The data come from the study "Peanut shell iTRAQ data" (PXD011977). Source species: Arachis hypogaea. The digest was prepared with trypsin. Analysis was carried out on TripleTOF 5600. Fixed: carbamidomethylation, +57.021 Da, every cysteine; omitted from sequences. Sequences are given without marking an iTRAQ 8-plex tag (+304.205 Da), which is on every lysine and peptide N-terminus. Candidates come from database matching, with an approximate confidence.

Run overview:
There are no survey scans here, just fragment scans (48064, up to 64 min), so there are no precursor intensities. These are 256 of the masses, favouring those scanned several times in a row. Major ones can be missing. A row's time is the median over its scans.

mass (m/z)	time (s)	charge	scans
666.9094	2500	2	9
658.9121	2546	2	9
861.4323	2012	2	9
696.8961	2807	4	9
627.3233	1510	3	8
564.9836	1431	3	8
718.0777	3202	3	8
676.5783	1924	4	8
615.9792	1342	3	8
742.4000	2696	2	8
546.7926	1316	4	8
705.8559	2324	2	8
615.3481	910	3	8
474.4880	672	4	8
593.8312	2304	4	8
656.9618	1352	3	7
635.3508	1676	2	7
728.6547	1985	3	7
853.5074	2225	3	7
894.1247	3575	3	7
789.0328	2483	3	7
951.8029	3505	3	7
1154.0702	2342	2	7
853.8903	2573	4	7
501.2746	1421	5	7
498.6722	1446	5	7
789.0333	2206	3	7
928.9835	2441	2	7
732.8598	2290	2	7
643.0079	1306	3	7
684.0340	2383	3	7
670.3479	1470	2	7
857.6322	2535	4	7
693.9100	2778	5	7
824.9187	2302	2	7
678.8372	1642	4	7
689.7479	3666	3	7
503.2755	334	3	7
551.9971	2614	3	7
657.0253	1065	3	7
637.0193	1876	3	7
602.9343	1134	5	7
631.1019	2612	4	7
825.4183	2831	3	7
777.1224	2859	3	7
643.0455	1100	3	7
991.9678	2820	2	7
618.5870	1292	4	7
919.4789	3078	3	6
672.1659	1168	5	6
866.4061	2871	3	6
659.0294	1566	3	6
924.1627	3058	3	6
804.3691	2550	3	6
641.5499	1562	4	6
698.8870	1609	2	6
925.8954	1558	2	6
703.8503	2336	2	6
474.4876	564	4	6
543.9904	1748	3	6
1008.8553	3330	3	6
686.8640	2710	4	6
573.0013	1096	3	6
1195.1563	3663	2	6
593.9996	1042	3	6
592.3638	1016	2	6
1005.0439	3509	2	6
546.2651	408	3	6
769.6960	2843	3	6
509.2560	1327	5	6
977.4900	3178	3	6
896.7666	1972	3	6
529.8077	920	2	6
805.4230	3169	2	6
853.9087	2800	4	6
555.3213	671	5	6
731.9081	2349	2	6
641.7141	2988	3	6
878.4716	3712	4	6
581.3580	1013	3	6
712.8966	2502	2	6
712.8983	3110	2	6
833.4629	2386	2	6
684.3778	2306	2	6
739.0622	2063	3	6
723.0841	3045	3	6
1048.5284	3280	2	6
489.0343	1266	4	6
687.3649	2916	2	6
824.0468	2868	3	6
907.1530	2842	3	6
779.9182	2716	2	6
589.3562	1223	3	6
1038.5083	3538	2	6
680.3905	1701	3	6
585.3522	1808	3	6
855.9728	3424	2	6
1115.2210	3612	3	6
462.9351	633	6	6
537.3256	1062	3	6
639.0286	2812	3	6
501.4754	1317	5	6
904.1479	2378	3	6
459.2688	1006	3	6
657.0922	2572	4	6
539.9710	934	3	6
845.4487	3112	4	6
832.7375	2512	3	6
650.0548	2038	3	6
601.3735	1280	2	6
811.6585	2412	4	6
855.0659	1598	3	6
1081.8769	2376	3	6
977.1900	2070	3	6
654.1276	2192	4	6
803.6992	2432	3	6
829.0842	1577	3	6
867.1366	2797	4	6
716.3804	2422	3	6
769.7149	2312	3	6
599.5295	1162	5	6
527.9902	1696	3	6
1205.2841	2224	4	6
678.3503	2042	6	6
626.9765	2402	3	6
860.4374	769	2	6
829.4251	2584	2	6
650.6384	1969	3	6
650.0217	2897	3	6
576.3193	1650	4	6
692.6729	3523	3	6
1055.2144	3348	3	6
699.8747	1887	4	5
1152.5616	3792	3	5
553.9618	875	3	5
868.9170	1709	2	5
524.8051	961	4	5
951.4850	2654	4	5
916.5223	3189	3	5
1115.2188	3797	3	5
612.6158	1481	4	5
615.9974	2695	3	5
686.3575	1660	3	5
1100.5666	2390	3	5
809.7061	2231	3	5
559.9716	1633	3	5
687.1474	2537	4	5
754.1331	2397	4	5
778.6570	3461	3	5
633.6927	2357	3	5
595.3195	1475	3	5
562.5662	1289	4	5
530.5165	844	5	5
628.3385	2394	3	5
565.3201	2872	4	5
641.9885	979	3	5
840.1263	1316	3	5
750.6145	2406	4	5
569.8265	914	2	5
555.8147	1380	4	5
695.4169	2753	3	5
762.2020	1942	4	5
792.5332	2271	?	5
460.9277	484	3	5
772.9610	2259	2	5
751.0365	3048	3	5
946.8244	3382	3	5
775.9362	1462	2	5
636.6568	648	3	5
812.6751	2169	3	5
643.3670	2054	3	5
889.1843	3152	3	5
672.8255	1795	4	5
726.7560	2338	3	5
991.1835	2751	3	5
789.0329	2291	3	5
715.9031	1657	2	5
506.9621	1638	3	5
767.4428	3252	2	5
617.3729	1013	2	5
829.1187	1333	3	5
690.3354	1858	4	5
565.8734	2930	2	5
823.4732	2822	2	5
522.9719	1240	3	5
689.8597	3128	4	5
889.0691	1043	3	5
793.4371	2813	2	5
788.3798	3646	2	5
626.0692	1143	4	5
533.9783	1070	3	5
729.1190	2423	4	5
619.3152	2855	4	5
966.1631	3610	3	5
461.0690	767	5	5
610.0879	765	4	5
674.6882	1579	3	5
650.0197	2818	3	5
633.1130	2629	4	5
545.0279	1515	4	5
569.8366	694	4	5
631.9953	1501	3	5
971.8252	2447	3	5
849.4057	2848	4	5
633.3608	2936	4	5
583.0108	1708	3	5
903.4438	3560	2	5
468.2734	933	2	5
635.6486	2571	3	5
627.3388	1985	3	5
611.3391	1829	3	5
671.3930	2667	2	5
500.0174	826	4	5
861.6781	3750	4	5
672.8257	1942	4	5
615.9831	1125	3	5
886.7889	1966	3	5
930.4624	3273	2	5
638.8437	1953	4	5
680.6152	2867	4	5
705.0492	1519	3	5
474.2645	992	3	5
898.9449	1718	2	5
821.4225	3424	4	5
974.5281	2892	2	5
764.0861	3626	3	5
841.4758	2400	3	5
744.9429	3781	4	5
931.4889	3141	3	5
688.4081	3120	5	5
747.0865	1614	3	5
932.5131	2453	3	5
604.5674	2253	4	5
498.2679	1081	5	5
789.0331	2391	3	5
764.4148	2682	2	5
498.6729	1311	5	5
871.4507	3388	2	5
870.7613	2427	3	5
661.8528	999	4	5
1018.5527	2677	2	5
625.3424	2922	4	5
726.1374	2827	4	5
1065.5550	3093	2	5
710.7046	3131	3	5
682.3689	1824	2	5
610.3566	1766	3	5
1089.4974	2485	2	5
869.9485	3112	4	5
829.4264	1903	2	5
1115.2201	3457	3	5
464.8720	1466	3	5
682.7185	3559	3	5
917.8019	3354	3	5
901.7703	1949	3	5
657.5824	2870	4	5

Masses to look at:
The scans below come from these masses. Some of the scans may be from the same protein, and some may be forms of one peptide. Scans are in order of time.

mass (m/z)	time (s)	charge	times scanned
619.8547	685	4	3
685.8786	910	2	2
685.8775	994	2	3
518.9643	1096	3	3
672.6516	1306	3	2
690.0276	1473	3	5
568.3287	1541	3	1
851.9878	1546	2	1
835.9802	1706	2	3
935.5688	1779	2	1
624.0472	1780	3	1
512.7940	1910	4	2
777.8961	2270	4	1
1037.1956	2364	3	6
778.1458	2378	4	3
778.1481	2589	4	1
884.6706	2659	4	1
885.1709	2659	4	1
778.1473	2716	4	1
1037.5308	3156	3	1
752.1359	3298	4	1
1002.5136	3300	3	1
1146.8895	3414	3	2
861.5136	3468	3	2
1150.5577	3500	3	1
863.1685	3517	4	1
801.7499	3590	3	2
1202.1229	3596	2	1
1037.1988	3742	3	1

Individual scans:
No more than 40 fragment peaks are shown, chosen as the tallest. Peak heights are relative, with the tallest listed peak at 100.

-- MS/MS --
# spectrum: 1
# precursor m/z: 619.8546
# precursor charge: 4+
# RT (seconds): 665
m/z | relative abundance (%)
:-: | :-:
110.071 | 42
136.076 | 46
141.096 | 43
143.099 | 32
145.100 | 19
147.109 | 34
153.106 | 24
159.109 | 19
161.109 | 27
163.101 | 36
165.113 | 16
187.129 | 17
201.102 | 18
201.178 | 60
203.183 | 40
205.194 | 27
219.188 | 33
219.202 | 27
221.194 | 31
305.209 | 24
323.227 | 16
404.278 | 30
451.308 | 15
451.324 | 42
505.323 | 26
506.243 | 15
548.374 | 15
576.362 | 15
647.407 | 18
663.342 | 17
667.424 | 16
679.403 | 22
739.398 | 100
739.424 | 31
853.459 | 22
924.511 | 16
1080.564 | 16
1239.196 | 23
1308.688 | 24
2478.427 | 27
Ions assigned:
451.32  y1 +K
679.40  y3 +PM
739.40  b3 +RYN(+0.98)
853.46  b4 +N
1080.56  b6 +VQ
1308.69  b8 +LD
576.36  y5-NH3++
136.08  immonium Y
305.21  whole tag
Call: RYN(+0.98)NVQLDGKPMK (0.95)
Protein: RRM domain-containing protein (Ahy_A08g039194, A0A445BVK4)

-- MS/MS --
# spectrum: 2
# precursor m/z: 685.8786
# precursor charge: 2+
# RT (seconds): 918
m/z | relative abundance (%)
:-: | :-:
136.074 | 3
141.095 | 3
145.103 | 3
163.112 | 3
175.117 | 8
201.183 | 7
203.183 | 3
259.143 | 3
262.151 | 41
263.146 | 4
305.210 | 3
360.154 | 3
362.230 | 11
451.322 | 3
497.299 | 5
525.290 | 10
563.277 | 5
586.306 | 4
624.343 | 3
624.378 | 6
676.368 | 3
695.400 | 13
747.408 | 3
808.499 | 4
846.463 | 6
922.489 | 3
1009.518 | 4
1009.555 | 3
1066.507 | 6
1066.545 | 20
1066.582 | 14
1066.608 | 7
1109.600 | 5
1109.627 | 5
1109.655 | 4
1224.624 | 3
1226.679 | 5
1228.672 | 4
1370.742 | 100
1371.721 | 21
Ions assigned:
175.12  y1 +R
262.15  y2 +S
563.28  y5 +SVD
676.37  y6 +I
747.41  y7 +A
846.46  y8 +V
1009.52  y9 +Y
362.23  b1 +G
525.29  b2 +Y
624.38  b3 +V
695.40  b4 +A
808.50  b5 +I
1109.63  b8 +SVD
360.15  y3-NH3
497.30  a2
136.07  immonium Y
305.21  whole tag
Call: GYVAISVDSR (0.99)
Protein: Peptidase S9 prolyl oligopeptidase catalytic domain-containing protein (Ahy_A10g048149, A0A445B4E2)

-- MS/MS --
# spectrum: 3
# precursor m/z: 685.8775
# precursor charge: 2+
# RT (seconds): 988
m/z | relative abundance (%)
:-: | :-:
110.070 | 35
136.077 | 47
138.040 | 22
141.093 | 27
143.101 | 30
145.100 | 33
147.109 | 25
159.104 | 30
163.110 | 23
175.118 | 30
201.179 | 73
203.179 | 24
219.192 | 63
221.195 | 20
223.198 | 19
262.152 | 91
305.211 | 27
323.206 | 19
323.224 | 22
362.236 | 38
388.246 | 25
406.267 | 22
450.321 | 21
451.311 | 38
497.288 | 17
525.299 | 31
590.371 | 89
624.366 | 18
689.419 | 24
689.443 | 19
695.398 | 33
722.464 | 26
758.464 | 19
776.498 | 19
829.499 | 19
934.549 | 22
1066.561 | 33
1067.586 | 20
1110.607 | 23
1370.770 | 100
The same precursor as scan 2. Recurring here: scan 2's b1, b2, b3, b4, y1 and y2.
Ions assigned:
175.12  y1 +R
262.15  y2 +S
362.24  b1 +G
525.30  b2 +Y
624.37  b3 +V
695.40  b4 +A
136.08  immonium Y
305.21  whole tag
Call: GYVAISVDSR (0.99)
Protein: Peptidase S9 prolyl oligopeptidase catalytic domain-containing protein (Ahy_A10g048149, A0A445B4E2)

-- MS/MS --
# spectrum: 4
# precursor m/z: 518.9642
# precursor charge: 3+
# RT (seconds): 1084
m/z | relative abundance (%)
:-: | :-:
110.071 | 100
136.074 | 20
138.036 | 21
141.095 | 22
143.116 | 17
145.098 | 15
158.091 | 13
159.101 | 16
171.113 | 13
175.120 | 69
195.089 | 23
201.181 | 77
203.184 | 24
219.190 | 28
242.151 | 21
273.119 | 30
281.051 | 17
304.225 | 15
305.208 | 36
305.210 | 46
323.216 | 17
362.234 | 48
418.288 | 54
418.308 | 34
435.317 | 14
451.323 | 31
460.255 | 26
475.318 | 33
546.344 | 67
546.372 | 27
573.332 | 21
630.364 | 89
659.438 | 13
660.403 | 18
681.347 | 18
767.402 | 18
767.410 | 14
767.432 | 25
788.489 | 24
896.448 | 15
Ions assigned:
175.12  y1 +R
460.26  y4 +AVD
573.33  y5 +L
630.36  y6 +G
767.41  y7 +H
896.45  y8 +E
659.44  b3 +LQL
788.49  b4 +E
158.09  y1-NH3
273.12  y2-NH3
242.15  internal-GLA
110.07  immonium H
Call: LQLEHGLAVDR (0.99)
Protein: 3,4-dihydroxy-2-butanone kinase (Ahy_B05g075600, A0A444Z1I5)

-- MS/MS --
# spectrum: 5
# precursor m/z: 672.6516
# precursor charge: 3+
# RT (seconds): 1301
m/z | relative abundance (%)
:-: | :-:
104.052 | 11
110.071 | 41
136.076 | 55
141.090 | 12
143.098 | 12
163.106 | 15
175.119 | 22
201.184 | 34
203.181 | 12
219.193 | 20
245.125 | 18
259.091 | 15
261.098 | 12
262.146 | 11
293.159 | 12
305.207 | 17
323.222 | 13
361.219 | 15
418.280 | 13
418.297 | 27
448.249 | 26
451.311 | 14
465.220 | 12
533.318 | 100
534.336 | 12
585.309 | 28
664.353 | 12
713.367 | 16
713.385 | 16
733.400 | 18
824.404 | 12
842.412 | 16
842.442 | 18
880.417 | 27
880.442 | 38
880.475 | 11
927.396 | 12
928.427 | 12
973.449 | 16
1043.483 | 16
Ions assigned:
175.12  y1 +R
262.15  y2 +S
361.22  y3 +V
448.25  y4 +S
585.31  y5 +H
293.16  y5++
713.37  y6 +Q
842.41  y7 +E
973.45  y8 +M
418.30  b1 +I
533.32  b2 +D
664.35  b3 +M
880.44  b5 +SE
1043.48  b6 +Y
245.13  y2-NH3
824.40  y7-H2O
104.05  immonium M
110.07  immonium H
136.08  immonium Y
Call: IDMSEYMEQHSVSR (0.99)
Protein: Chaperone protein ClpB1 (Ahy_A01g000191, A0A445EJN5)

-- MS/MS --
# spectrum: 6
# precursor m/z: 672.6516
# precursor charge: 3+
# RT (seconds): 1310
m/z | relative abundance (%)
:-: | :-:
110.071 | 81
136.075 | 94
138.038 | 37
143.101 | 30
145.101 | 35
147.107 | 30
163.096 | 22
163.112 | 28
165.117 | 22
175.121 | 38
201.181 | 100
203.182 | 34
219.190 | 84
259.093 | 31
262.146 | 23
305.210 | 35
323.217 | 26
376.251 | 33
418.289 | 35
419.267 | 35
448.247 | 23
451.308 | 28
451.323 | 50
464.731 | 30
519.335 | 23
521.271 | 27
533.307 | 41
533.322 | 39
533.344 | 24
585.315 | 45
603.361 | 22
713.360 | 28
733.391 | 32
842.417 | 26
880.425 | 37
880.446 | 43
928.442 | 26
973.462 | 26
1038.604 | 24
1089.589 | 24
Same precursor as scan 5 and at about the same time. Recurring here: that scan's b2, b5, y1, y4, y5, y6, y7 and y8.
Ions assigned:
175.12  y1 +R
448.25  y4 +SVS
585.32  y5 +H
713.36  y6 +Q
842.42  y7 +E
973.46  y8 +M
533.32  b2 +ID
880.45  b5 +MSE
733.39  b4-H2O
110.07  immonium H
136.08  immonium Y
Call: IDMSEYMEQHSVSR (0.99)
Protein: Chaperone protein ClpB1 (Ahy_A01g000191, A0A445EJN5)

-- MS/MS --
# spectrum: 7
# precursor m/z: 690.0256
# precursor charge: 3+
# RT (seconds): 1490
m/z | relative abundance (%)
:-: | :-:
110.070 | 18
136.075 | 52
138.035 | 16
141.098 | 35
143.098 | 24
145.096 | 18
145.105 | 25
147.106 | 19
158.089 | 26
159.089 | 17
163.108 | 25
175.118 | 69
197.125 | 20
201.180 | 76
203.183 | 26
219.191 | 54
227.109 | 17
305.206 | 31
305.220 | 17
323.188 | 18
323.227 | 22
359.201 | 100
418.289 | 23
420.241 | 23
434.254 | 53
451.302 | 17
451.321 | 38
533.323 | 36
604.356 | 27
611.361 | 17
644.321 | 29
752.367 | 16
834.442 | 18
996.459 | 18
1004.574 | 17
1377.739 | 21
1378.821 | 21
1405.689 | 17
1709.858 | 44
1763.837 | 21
Ions assigned:
175.12  y1 +R
359.20  y3 +PS
418.29  b1 +L
604.36  b3 +AD
1709.86  b12
158.09  y1-NH3
136.08  immonium Y
Call: LADYLSQREDVDPSR (0.90)
Protein: Peptidase S9 prolyl oligopeptidase catalytic domain-containing protein (Ahy_A10g048149, A0A445B4E2)

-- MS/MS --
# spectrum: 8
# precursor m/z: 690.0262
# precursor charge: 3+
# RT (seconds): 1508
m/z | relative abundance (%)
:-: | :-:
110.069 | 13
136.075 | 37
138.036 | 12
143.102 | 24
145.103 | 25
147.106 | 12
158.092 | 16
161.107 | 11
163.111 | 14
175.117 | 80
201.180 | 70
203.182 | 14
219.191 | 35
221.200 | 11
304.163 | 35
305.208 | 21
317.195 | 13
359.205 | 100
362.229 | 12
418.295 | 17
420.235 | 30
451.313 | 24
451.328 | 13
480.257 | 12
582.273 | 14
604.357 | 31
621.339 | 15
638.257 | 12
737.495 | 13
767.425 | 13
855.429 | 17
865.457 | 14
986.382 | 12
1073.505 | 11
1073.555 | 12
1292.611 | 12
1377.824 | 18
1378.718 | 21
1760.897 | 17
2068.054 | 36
Same precursor as scan 7 and at about the same time. The peaks in common include that scan's b1, b3, y1 and y3.
Ions assigned:
175.12  y1 +R
359.21  y3 +PS
418.30  b1 +L
604.36  b3 +AD
767.43  b4 +Y
855.43  b12++
158.09  y1-NH3
2068.05  precursor
136.08  immonium Y
Call: LADYLSQREDVDPSR (0.90)
Protein: Peptidase S9 prolyl oligopeptidase catalytic domain-containing protein (Ahy_A10g048149, A0A445B4E2)

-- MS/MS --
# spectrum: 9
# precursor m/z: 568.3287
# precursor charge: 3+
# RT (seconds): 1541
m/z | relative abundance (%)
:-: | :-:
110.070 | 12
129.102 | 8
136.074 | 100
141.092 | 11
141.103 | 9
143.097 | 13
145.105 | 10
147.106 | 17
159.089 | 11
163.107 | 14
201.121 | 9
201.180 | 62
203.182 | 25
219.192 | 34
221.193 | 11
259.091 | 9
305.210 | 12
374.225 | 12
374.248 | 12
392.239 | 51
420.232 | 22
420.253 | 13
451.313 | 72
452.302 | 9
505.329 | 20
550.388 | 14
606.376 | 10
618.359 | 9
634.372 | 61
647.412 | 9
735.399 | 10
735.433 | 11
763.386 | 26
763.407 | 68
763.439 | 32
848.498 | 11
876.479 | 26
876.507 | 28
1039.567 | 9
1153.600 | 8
Ions assigned:
451.31  y1 +K
550.39  y2 +V
392.24  b1 +S
505.33  b2 +L
634.37  b3 +E
763.41  b4 +E
876.51  b5 +L
1039.57  b6 +Y
1153.60  b7 +N
647.41  y3-NH3
606.38  a3
848.50  a5
259.09  internal-EE
136.07  immonium Y
305.21  whole tag
Call: SLEELYNVK (0.99)
Protein: (S)-ureidoglycine aminohydrolase cupin domain-containing protein (Ahy_B07g088300, A0A444YE64)

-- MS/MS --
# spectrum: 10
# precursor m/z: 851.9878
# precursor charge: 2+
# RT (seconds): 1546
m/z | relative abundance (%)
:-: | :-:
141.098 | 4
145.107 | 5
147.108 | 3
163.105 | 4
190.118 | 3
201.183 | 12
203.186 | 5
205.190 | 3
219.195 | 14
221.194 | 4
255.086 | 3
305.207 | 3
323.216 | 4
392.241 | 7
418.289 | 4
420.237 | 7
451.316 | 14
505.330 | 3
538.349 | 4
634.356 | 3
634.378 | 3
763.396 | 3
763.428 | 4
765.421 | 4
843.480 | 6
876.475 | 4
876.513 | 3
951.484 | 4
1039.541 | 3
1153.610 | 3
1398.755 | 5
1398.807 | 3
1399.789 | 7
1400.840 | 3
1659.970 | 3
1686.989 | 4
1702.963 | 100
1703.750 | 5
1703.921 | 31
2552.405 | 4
The same neutral mass as scan 9, in a different charge state and at about the same time. Recurring here: scan 9's b1, b2, b3, b5, b7 and y1.
Ions assigned:
451.32  y1 +K
392.24  b1 +S
505.33  b2 +L
634.38  b3 +E
763.43  b4 +E
876.51  b5 +L
1039.54  b6 +Y
1153.61  b7 +N
843.48  precursor-NH3++
Call: SLEELYNVK (0.90)
Protein: (S)-ureidoglycine aminohydrolase cupin domain-containing protein (Ahy_B07g088300, A0A444YE64)

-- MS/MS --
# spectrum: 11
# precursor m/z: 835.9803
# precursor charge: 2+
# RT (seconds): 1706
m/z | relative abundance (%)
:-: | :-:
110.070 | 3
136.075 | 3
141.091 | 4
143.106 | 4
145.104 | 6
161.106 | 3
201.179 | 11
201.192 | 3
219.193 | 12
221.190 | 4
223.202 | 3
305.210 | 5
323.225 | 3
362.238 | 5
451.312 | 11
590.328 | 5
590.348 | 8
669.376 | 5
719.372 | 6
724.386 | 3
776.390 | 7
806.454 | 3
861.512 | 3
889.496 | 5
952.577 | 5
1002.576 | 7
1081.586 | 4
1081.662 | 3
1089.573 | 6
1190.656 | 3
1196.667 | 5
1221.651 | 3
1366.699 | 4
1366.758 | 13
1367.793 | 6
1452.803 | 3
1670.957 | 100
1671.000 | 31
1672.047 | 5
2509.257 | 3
Ions assigned:
451.31  y1 +K
952.58  y6
1196.67  y8 +DE
362.24  b1 +G
590.35  b3 +LD
889.50  b6 +EGL
1002.58  b7 +L
1670.96  precursor
Call: GLDEGLLSMK (0.90)
Protein: peptidylprolyl isomerase (Ahy_A03g016619, A0A445E417)

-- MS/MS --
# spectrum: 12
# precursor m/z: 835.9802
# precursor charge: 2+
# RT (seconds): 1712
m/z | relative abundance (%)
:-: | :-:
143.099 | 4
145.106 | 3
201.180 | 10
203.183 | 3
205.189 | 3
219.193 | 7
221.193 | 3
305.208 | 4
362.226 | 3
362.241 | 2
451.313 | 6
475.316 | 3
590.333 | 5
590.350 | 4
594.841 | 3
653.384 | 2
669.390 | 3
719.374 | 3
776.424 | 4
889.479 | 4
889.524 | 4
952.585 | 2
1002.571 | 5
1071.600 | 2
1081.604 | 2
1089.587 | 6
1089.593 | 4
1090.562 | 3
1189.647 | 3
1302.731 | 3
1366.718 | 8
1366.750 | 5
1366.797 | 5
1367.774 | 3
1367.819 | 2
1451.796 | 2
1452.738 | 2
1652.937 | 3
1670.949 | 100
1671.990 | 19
The same precursor as scan 11 and at about the same time. Shared peaks include scan 11's b1, b3, b6, b7, y1 and y6.
Ions assigned:
451.31  y1 +K
669.39  y3 +SM
952.59  y6 +GLL
1081.60  y7 +E
362.24  b1 +G
475.32  b2 +L
590.35  b3 +D
719.37  b4 +E
776.42  b5 +G
889.48  b6 +L
1002.57  b7 +L
1089.59  b8 +S
1071.60  b8-H2O
1670.95  precursor
Call: GLDEGLLSMK (0.99)
Protein: peptidylprolyl isomerase (Ahy_A03g016619, A0A445E417)

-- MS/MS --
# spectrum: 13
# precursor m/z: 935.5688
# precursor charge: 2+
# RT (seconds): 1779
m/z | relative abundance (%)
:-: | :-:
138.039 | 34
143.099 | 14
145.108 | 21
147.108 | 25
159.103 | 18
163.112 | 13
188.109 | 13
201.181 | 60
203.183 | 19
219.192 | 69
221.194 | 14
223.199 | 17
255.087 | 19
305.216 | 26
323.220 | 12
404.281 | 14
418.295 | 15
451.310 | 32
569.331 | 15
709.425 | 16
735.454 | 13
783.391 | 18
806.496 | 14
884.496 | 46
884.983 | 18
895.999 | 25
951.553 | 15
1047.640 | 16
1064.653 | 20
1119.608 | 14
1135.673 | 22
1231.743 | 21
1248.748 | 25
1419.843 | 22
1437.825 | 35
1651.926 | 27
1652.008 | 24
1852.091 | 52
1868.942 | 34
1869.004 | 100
Ions assigned:
451.31  y1 +K
735.45  y5
806.50  y6 +A
951.55  b5
1064.65  b6 +L
1135.67  b7 +A
1248.75  b8 +L
1419.84  b11 +GGG
1231.74  b8-NH3
709.43  a3
Call: FRETILALGGGK (0.90)
Protein: oligopeptidase A (Ahy_A03g011221, A0A445DQ26)

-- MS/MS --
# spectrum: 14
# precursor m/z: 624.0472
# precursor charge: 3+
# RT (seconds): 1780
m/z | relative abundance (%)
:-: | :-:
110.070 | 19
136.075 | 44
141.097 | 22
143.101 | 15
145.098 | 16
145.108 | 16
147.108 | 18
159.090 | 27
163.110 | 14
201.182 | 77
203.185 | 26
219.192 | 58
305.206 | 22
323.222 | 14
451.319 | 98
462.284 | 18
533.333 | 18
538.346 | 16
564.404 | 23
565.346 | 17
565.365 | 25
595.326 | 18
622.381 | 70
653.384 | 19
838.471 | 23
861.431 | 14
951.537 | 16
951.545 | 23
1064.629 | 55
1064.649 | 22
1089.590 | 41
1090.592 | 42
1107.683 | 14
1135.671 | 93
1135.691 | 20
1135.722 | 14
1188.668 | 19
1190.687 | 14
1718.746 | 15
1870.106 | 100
Same neutral mass as scan 13, in a different charge state and at about the same time. Shared peaks include scan 13's b5, b6, b7 and y1.
Ions assigned:
451.32  y1 +K
565.37  y3 +GG
622.38  y4 +G
838.47  b4
951.55  b5 +I
1064.65  b6 +L
1135.67  b7 +A
653.38  b9++ +LG
1107.68  a7
Call: FRETILALGGGK (0.99)
Protein: oligopeptidase A (Ahy_A03g011221, A0A445DQ26)

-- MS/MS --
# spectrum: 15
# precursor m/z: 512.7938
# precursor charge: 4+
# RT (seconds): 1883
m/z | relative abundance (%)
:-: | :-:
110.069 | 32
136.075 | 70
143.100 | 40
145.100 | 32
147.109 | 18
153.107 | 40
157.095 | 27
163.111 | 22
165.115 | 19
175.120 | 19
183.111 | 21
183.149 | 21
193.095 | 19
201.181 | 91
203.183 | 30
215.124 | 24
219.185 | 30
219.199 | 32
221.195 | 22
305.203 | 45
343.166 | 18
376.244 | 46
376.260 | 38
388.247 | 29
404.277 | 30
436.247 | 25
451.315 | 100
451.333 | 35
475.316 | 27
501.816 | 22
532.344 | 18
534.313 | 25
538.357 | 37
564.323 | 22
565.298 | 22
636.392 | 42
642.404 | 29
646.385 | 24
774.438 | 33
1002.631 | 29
Ions assigned: nothing assigned
Call: unassigned

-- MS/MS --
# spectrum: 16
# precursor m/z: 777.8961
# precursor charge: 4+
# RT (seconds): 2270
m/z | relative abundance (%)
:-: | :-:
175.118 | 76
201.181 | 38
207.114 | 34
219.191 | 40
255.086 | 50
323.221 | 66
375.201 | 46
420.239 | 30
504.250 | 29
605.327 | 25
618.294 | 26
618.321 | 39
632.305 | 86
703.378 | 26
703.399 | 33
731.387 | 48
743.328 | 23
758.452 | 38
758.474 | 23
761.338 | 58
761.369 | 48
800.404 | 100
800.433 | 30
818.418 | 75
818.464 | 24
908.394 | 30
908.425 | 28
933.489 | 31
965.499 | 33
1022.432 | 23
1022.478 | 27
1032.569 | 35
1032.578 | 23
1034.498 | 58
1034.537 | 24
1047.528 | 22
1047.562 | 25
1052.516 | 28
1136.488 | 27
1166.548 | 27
Ions assigned:
175.12  y1 +R
758.45  y7
1166.55  b7
1034.50  b6-H2O
Call: FDQNNENLIIQGDASVSSNGALQLTR (0.60)
Protein: Agglutinin (DS421_19g665300, A0A6B9VCJ7), if the peptide is right

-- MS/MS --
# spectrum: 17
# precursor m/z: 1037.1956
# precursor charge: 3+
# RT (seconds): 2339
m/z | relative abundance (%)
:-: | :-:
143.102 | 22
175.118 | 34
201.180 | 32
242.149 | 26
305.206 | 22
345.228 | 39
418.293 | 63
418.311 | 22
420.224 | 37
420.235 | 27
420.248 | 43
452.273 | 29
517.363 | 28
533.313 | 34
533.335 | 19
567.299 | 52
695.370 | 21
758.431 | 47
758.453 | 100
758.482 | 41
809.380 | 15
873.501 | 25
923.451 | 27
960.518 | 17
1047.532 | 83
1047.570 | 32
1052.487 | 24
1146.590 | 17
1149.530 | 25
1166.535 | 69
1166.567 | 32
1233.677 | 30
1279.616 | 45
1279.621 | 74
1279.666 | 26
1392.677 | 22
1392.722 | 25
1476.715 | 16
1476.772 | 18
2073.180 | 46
Ions assigned:
175.12  y1 +R
758.45  y7
960.52  y9 +SN(+0.98)
1047.53  y10 +S
1146.59  y11 +V
1476.72  y15
452.27  b1 +F
567.30  b2 +D
695.37  b3 +Q
923.45  b5 +NN
1052.49  b6 +E
1166.54  b7 +N
1279.62  b8 +L
1392.72  b9 +I
1149.53  b7-NH3
242.15  internal-IQ
Call: FDQNNENLIIQGDASVSSN(+0.98)GALQLTR (0.98)
Protein: Agglutinin (DS421_19g665300, A0A6B9VCJ7)

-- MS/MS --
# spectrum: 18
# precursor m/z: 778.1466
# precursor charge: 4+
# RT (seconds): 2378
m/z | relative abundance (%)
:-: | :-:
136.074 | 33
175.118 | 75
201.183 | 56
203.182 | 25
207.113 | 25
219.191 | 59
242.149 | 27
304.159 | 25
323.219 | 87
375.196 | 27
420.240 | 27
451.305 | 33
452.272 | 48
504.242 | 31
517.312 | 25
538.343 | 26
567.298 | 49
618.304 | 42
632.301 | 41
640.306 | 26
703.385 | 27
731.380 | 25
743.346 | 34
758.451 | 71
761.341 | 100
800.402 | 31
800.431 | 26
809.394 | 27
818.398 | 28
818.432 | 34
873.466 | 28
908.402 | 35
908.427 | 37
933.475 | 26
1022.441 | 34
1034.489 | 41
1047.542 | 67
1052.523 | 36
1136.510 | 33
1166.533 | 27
The same neutral mass as scan 17, in a different charge state. Shared peaks include scan 17's b1, b2, b7, y1, y7 and y10.
Ions assigned:
175.12  y1 +R
517.31  y4 +QLT
758.45  y7 +GAL
873.47  y8 +N(+0.98)
1047.54  y10 +SS
452.27  b1 +F
567.30  b2 +D
809.39  b4 +QN
1166.53  b7 +NEN
1034.49  b6-H2O
242.15  internal-GAL
Call: FDQNNENLIIQGDASVSSN(+0.98)GALQLTR (0.90)
Protein: Agglutinin (DS421_19g665300, A0A6B9VCJ7)

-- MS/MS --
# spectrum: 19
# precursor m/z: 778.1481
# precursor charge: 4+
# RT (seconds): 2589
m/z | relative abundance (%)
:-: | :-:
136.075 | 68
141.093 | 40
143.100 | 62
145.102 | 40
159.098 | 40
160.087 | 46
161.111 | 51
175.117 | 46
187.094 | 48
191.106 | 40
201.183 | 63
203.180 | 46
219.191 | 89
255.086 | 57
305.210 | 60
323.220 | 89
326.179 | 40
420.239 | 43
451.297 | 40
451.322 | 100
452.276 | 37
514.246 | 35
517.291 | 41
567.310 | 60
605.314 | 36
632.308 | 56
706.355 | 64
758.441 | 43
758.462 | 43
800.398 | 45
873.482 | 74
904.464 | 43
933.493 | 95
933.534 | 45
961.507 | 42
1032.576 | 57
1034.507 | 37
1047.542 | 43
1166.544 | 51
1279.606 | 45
Same neutral mass as scan 17, at another charge, but 4 min later. Shared peaks include scan 17's b1, b2, b7, b8, y1, y7 and y10.
Ions assigned:
175.12  y1 +R
758.46  y7
873.48  y8 +N(+0.98)
1047.54  y10 +SS
452.28  b1 +F
567.31  b2 +D
1166.54  b7
1279.61  b8 +L
Call: FDQNNENLIIQGDASVSSN(+0.98)GALQLTR (0.85)
Protein: Agglutinin (DS421_19g665300, A0A6B9VCJ7)

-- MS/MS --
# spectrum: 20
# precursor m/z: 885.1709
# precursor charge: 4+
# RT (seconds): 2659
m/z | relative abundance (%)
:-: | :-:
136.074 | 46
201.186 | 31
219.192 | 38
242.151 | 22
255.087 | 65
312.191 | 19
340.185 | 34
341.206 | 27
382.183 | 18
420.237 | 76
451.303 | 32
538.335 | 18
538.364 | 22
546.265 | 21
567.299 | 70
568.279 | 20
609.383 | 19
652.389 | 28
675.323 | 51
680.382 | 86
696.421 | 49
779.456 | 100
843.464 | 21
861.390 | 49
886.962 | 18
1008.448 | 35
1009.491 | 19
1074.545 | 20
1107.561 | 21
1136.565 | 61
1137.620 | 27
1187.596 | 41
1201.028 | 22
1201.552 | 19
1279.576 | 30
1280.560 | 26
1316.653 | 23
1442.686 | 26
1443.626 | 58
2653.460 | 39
Ions assigned:
546.27  y4
675.32  y5 +E
861.39  y7 +AD
1008.45  y8 +F
1279.58  y11 +GDV
420.24  b1 +D
567.30  b2 +F
680.38  b3 +L
779.46  b4 +V
1136.57  b8
382.18  y3-NH3
1316.65  b10-H2O
652.39  a3
136.07  immonium Y
Call: DFLVQGGDPTGTGTGGESIYGDVFADEFHSR selected as M+2 (0.90)
Protein: PPIase cyclophilin-type domain-containing protein (Ahy_A06g030645, A0A445CWX6)

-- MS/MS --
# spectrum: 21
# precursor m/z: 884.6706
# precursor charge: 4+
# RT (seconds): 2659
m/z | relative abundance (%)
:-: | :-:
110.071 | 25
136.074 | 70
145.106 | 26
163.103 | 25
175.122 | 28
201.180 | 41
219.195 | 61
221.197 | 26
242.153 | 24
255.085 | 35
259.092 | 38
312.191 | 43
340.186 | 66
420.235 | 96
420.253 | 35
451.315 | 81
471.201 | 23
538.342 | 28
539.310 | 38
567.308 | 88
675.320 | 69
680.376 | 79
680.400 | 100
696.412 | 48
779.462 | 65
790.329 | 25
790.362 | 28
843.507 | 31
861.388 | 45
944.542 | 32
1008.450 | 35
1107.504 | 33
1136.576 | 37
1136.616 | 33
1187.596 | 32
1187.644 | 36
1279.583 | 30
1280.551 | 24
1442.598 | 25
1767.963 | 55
Ions assigned:
175.12  y1 +R
675.32  y5
790.36  y6 +D
861.39  y7 +A
1008.45  y8 +F
1107.50  y9 +V
1279.58  y11 +GD
420.24  b1 +D
567.31  b2 +F
680.40  b3 +L
779.46  b4 +V
1136.58  b8
539.31  a2
110.07  immonium H
136.07  immonium Y
Call: DFLVQGGDPTGTGTGGESIYGDVFADEFHSR (0.90)
Protein: PPIase cyclophilin-type domain-containing protein (Ahy_A06g030645, A0A445CWX6)

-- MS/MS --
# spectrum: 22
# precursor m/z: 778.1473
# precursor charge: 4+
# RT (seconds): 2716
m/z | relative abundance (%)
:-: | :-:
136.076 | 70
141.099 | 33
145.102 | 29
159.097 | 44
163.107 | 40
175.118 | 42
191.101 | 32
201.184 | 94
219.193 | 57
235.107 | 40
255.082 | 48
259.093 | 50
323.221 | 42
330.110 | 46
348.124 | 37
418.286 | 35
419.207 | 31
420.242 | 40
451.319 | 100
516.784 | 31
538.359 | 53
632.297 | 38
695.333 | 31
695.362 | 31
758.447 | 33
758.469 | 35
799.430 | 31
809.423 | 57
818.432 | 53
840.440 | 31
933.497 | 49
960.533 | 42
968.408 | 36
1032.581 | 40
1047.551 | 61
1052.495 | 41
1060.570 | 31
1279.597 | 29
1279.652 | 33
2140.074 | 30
Same precursor as scan 18, but 6 min later. The peaks in common include scan 18's y1, y7 and y10.
Ions assigned:
175.12  y1 +R
758.45  y7
1047.55  y10 +SSN(+0.98)
695.36  b3 +FDQ
809.42  b4 +N
1052.50  b6 +NE
1279.60  b8 +NL
Call: FDQNNENLIIQGDASVSSN(+0.98)GALQLTR (0.75)
Protein: Agglutinin (DS421_19g665300, A0A6B9VCJ7), if the peptide is right

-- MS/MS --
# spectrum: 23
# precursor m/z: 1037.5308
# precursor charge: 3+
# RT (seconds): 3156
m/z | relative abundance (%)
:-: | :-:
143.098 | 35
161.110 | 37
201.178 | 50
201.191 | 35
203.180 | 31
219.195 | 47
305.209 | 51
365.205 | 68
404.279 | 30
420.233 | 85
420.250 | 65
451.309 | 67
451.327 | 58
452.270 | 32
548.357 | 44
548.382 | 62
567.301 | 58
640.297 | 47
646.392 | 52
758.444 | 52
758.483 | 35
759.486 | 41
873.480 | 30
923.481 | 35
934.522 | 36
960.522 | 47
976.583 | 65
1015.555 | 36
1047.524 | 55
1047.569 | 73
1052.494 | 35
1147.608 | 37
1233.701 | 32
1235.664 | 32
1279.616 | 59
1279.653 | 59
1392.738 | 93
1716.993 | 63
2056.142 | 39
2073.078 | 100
Ions assigned:
758.44  y7
873.48  y8 +N(+0.98)
960.52  y9 +S
1047.52  y10 +S
567.30  b2 +FD
1052.49  b6
1279.62  b8 +NL
305.21  whole tag
Call: FDQNNENLIIQGDASVSSN(+0.98)GALQLTR selected as M+1 (0.70)
Protein: Agglutinin (DS421_19g665300, A0A6B9VCJ7), if the peptide is right

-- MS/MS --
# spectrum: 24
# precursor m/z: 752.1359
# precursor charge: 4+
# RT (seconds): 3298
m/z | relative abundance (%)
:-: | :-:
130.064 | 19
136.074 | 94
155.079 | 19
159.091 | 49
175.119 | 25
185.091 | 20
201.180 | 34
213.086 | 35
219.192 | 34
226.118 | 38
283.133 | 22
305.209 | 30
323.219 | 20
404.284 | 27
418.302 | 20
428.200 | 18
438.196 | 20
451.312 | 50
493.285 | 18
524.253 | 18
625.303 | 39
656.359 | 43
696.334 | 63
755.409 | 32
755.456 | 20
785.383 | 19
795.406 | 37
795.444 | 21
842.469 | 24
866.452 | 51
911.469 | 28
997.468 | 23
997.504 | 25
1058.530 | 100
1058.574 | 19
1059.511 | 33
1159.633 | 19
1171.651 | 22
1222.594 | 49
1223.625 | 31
Ions assigned:
175.12  y1 +R
524.25  y3 +WY
625.30  y4 +T
696.33  y5 +A
795.41  y6 +V
866.45  y7 +A
997.50  y8 +M
1222.59  y11 +PGA
493.29  b2 +ST
656.36  b3 +Y
842.47  b5 +VS
1058.53  b7 +SE
911.47  b6-H2O
155.08  internal-PG
185.09  internal-PD-CO
213.09  internal-PD
226.12  internal-PGA
438.20  internal-PDPGA
136.07  immonium Y
159.09  immonium W
305.21  whole tag
Call: STYVSSELLSTVPDPGAMAVATWYR (0.99)
Protein: 3,4-dihydroxy-2-butanone kinase (Ahy_B05g075600, A0A444Z1I5)

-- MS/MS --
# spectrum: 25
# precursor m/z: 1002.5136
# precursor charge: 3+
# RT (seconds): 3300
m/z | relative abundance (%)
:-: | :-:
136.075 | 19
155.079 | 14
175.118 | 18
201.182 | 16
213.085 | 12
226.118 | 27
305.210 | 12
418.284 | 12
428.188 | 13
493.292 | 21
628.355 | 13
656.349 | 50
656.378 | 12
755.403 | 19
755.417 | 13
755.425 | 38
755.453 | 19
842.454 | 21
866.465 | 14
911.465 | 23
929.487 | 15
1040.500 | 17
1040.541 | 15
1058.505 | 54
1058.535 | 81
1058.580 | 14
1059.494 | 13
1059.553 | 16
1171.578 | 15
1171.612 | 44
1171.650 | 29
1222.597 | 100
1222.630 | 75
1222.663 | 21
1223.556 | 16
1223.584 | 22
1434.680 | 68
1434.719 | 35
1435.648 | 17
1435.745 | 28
Same neutral mass as scan 24, in a different charge state and at about the same time. Recurring here: that scan's b2, b3, b5, b7, y1, y7 and y11.
Ions assigned:
175.12  y1 +R
866.47  y7
1222.60  y11
1434.68  y13 +PD
493.29  b2 +ST
656.35  b3 +Y
755.43  b4 +V
842.45  b5 +S
929.49  b6 +S
1058.54  b7 +E
1171.61  b8 +L
911.47  b6-H2O
1040.50  b7-H2O
628.36  a3
155.08  internal-PG
213.09  internal-PD
226.12  internal-PGA
136.08  immonium Y
305.21  whole tag
Call: STYVSSELLSTVPDPGAMAVATWYR (0.90)
Protein: 3,4-dihydroxy-2-butanone kinase (Ahy_B05g075600, A0A444Z1I5)

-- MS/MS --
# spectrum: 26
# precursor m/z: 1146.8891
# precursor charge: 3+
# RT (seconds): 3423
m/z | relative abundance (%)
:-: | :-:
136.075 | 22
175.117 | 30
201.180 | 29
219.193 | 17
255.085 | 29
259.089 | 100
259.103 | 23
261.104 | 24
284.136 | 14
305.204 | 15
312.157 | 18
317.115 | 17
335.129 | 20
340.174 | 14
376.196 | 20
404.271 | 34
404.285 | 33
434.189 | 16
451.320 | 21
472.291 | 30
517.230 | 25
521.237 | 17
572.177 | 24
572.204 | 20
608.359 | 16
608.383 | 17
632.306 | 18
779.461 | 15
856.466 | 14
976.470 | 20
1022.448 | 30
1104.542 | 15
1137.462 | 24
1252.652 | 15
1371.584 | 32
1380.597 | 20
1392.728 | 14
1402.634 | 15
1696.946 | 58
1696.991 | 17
Ions assigned:
175.12  y1 +R
976.47  y9
1380.60  y13
Call: QMVTTFGMSDIGPWSLMDASAQSGDVIMR selected as M+3 (0.55); else VGAAREGAQM(+15.99)PMGGDVAGVDRAHQGGHEGGSR selected as M+1 (0.15)
Protein: a variant or close relative of AAA+ ATPase domain-containing protein (Ahy_B04g070459, A0A444ZH09), if the peptide is right

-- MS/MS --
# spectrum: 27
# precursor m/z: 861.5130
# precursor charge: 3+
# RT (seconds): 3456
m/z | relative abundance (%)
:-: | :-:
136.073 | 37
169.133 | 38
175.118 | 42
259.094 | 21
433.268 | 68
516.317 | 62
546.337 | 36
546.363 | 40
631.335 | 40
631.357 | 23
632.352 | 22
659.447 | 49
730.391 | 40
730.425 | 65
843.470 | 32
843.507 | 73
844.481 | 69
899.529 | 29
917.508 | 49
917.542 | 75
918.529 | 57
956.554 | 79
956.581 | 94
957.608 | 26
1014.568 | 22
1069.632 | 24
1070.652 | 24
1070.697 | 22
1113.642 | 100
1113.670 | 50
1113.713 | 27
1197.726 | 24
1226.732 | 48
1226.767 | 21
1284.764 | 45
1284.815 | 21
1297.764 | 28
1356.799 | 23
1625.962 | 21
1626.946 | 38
Ions assigned:
175.12  y1 +R
516.32  y4 +EVI
631.34  y5 +D
730.43  y6 +V
843.51  y7 +L
956.58  y8 +L
1197.73  y10 +QL
1284.76  y11 +S
433.27  b1 +Q
546.36  b2 +I
659.45  b3 +I
917.54  b6 +NSG
1014.57  b7 +P
1113.67  b8 +V
1226.73  b9 +I
1297.76  b10 +A
1625.96  b13 +SQL
899.53  b6-H2O
Call: QIINSGPVIASQLLLVDEVIR selected as M+1 (0.90)
Protein: T-complex protein 1 subunit zeta (Ahy_A04g017088, A0A445D9Y2)

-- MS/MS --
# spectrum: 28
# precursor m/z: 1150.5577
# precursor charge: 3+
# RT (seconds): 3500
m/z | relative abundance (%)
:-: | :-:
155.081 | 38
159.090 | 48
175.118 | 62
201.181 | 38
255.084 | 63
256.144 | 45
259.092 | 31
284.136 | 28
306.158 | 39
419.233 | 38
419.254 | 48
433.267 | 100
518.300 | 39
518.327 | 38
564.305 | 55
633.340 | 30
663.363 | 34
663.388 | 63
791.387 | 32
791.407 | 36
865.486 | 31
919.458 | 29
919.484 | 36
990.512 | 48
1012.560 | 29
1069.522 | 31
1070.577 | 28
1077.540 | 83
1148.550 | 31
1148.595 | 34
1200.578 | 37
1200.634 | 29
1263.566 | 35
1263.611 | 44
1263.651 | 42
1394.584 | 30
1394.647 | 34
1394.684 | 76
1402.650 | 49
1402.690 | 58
Ions assigned:
175.12  y1 +R
306.16  y2 +M
633.34  y5 +DVI
791.41  y7 +SA
919.46  y8 +Q
990.51  y9 +A
1077.54  y10 +S
1148.60  y11 +A
1263.61  y12 +D
1394.65  y13 +M
433.27  b1 +Q
564.31  b2 +M
663.39  b3 +V
865.49  b5 +TT
1012.56  b6 +F
1402.65  b10
155.08  internal-GP
159.09  immonium W
Call: QMVTTFGMSDIGPWSLMDASAQSADVIMR (0.99)
Protein: AAA+ ATPase domain-containing protein (Ahy_B04g070459, A0A444ZH09)

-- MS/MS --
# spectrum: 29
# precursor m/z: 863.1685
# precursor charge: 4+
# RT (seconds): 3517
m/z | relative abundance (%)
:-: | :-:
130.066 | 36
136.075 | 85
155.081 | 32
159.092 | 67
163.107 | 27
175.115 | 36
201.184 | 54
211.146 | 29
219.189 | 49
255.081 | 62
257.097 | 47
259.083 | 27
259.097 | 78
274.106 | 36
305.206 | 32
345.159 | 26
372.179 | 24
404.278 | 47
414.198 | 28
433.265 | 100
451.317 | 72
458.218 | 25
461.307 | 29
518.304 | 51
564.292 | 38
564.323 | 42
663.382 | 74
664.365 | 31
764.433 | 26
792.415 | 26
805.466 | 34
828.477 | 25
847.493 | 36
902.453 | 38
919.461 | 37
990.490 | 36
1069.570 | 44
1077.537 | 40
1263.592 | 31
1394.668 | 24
Same neutral mass as scan 28, in a different charge state and at about the same time. Shared peaks include scan 28's b1, b3, y1, y8, y9, y10 and y12.
Ions assigned:
175.12  y1 +R
518.30  y4 +VIM
919.46  y8
990.49  y9 +A
1077.54  y10 +S
1263.59  y12 +DA
433.27  b1 +Q
663.38  b3 +MV
764.43  b4 +T
1069.57  b7 +TFG
902.45  y8-NH3
159.09  immonium W
Call: QMVTTFGMSDIGPWSLMDASAQSADVIMR (0.90)
Protein: AAA+ ATPase domain-containing protein (Ahy_B04g070459, A0A444ZH09)

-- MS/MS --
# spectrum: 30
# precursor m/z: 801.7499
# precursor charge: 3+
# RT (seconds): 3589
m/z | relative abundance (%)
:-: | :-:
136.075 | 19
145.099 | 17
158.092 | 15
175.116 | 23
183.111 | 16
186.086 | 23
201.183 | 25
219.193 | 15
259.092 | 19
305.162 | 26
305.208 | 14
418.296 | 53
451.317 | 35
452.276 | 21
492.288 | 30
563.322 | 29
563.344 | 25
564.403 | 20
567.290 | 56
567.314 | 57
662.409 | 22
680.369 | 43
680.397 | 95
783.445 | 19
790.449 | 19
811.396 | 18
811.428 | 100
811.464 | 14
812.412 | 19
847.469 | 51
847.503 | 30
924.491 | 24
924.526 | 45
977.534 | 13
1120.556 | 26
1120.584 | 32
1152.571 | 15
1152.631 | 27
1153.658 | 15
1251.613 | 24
Ions assigned:
175.12  y1 +R
492.29  y4 +GLF
563.32  y5 +A
662.41  y6 +V
790.45  y7 +Q
847.47  y8 +G
1120.58  y11 +GSE
1251.61  y12 +M
452.28  b1 +F
567.31  b2 +D
680.40  b3 +L
811.43  b4 +M
924.53  b5 +L
1152.63  b7 +LD
158.09  y1-NH3
305.16  y2-NH3
186.09  internal-GQ
Call: FDLMLLDMGSEGQVAGLFR (0.99)
Protein: Glucosamine/galactosamine-6-phosphate isomerase domain-containing protein (Ahy_A07g034189, A0A445CB67)

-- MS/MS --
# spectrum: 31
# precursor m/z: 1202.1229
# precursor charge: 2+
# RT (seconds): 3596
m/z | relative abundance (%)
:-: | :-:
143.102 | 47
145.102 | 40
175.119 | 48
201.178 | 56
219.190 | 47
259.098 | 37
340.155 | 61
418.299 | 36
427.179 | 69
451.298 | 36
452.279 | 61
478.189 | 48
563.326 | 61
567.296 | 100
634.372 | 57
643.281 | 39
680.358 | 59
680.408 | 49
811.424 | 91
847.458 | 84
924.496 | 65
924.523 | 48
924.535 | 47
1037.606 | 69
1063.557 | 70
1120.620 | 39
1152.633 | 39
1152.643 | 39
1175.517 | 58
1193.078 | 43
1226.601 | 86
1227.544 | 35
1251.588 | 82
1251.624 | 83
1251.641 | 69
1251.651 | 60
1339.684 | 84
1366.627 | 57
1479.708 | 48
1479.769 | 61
Same neutral mass as scan 30, in a different charge state and at about the same time. Shared peaks include that scan's b1, b4, b5, b7, y1, y5 and y12.
Ions assigned:
175.12  y1 +R
563.33  y5
1063.56  y10
1251.62  y12 +MG
1366.63  y13 +D
1479.71  y14 +L
452.28  b1 +F
811.42  b4 +DLM
924.52  b5 +L
1037.61  b6 +L
1152.63  b7 +D
Call: FDLMLLDMGSEGQVAGLFR (0.90)
Protein: Glucosamine/galactosamine-6-phosphate isomerase domain-containing protein (Ahy_A07g034189, A0A445CB67)

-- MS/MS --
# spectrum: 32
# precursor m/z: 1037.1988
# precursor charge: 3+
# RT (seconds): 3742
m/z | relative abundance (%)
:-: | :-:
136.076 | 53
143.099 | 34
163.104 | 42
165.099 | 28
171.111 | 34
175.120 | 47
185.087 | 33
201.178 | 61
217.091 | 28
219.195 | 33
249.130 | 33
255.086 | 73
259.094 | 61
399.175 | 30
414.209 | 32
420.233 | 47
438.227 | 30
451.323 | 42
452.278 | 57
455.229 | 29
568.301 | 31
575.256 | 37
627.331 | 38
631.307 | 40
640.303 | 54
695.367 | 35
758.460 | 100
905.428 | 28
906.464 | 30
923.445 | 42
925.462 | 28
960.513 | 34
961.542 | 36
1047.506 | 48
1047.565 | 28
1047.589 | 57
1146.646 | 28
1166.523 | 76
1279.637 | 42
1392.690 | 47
Same precursor as scan 17, but 23 min later. The peaks in common include that scan's b1, b3, b5, b7, b8, y1, y7 and y9.
Ions assigned:
175.12  y1 +R
758.46  y7
960.51  y9 +SN(+0.98)
452.28  b1 +F
695.37  b3 +DQ
923.45  b5 +NN
1166.52  b7 +EN
1279.64  b8 +L
1392.69  b9 +I
905.43  b5-H2O
Call: FDQNNENLIIQGDASVSSN(+0.98)GALQLTR (0.80); else FDQNNENLIIQGDASVSSNGALQLTR selected as M+1 (0.10)
Protein: Agglutinin (DS421_19g665300, A0A6B9VCJ7)

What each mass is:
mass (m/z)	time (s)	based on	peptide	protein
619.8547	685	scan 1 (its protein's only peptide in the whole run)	RYN(+0.98)NVQLDGKPMK	RRM domain-containing protein (A0A445BVK4) (rests on one peptide)
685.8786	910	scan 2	GYVAISVDSR	Peptidase S9 prolyl oligopeptidase catalytic domain-containing protein (A0A445B4E2)
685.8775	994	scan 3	GYVAISVDSR	Peptidase S9 prolyl oligopeptidase catalytic domain-containing protein (A0A445B4E2)
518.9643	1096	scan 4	LQLEHGLAVDR	3,4-dihydroxy-2-butanone kinase (A0A444Z1I5)
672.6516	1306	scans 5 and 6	IDMSEYMEQHSVSR	Chaperone protein ClpB1 (A0A445EJN5)
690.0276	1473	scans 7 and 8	LADYLSQREDVDPSR	Peptidase S9 prolyl oligopeptidase catalytic domain-containing protein (A0A445B4E2)
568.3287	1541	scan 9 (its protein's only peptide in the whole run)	SLEELYNVK	(S)-ureidoglycine aminohydrolase cupin domain-containing protein (A0A444YE64) (rests on one peptide)
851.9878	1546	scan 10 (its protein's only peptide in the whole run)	SLEELYNVK	(S)-ureidoglycine aminohydrolase cupin domain-containing protein (A0A444YE64) (rests on one peptide)
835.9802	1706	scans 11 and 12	GLDEGLLSMK	peptidylprolyl isomerase (A0A445E417)
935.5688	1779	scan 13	FRETILALGGGK	oligopeptidase A (A0A445DQ26)
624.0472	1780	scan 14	FRETILALGGGK	oligopeptidase A (A0A445DQ26)
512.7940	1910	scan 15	no label	-
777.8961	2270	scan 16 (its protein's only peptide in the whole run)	FDQNNENLIIQGDASVSSNGALQLTR (uncertain)	Agglutinin (A0A6B9VCJ7), if the peptide is right (rests on one peptide)
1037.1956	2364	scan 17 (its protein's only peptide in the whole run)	FDQNNENLIIQGDASVSSN(+0.98)GALQLTR	Agglutinin (A0A6B9VCJ7) (rests on one peptide)
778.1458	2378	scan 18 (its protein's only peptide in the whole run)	FDQNNENLIIQGDASVSSN(+0.98)GALQLTR	Agglutinin (A0A6B9VCJ7) (rests on one peptide)
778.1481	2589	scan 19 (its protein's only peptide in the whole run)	FDQNNENLIIQGDASVSSN(+0.98)GALQLTR	Agglutinin (A0A6B9VCJ7) (rests on one peptide)
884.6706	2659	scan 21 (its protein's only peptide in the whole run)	DFLVQGGDPTGTGTGGESIYGDVFADEFHSR	PPIase cyclophilin-type domain-containing protein (A0A445CWX6) (rests on one peptide)
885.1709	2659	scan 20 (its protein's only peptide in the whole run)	DFLVQGGDPTGTGTGGESIYGDVFADEFHSR selected as M+2	PPIase cyclophilin-type domain-containing protein (A0A445CWX6) (rests on one peptide)
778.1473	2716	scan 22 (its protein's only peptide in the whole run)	FDQNNENLIIQGDASVSSN(+0.98)GALQLTR (uncertain)	Agglutinin (A0A6B9VCJ7), if the peptide is right (rests on one peptide)
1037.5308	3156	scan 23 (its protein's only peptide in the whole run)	FDQNNENLIIQGDASVSSN(+0.98)GALQLTR selected as M+1 (uncertain)	Agglutinin (A0A6B9VCJ7), if the peptide is right (rests on one peptide)
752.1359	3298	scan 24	STYVSSELLSTVPDPGAMAVATWYR	3,4-dihydroxy-2-butanone kinase (A0A444Z1I5)
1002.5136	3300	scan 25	STYVSSELLSTVPDPGAMAVATWYR	3,4-dihydroxy-2-butanone kinase (A0A444Z1I5)
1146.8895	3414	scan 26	QMVTTFGMSDIGPWSLMDASAQSGDVIMR selected as M+3 (uncertain)	a variant or close relative of AAA+ ATPase domain-containing protein (A0A444ZH09), if the peptide is right
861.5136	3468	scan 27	QIINSGPVIASQLLLVDEVIR selected as M+1	T-complex protein 1 subunit zeta (A0A445D9Y2)
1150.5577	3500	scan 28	QMVTTFGMSDIGPWSLMDASAQSADVIMR	AAA+ ATPase domain-containing protein (A0A444ZH09)
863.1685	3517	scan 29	QMVTTFGMSDIGPWSLMDASAQSADVIMR	AAA+ ATPase domain-containing protein (A0A444ZH09)
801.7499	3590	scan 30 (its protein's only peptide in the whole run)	FDLMLLDMGSEGQVAGLFR	Glucosamine/galactosamine-6-phosphate isomerase domain-containing protein (A0A445CB67) (rests on one peptide)
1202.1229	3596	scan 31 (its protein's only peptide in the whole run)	FDLMLLDMGSEGQVAGLFR	Glucosamine/galactosamine-6-phosphate isomerase domain-containing protein (A0A445CB67) (rests on one peptide)
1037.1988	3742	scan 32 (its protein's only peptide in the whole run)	FDQNNENLIIQGDASVSSN(+0.98)GALQLTR (uncertain)	Agglutinin (A0A6B9VCJ7) (rests on one peptide)

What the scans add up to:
- Scans 2, 3, 7 and 8: 2 peptides of Peptidase S9 prolyl oligopeptidase catalytic domain-containing protein (Ahy_A10g048149, A0A445B4E2). These scans cover residues 213-222 and 261-275 of its 475 residues.
- Scans 4, 24 and 25: 2 peptides of 3,4-dihydroxy-2-butanone kinase (Ahy_B05g075600, A0A444Z1I5). These scans cover residues 292-302 and 556-580 of its 592 residues.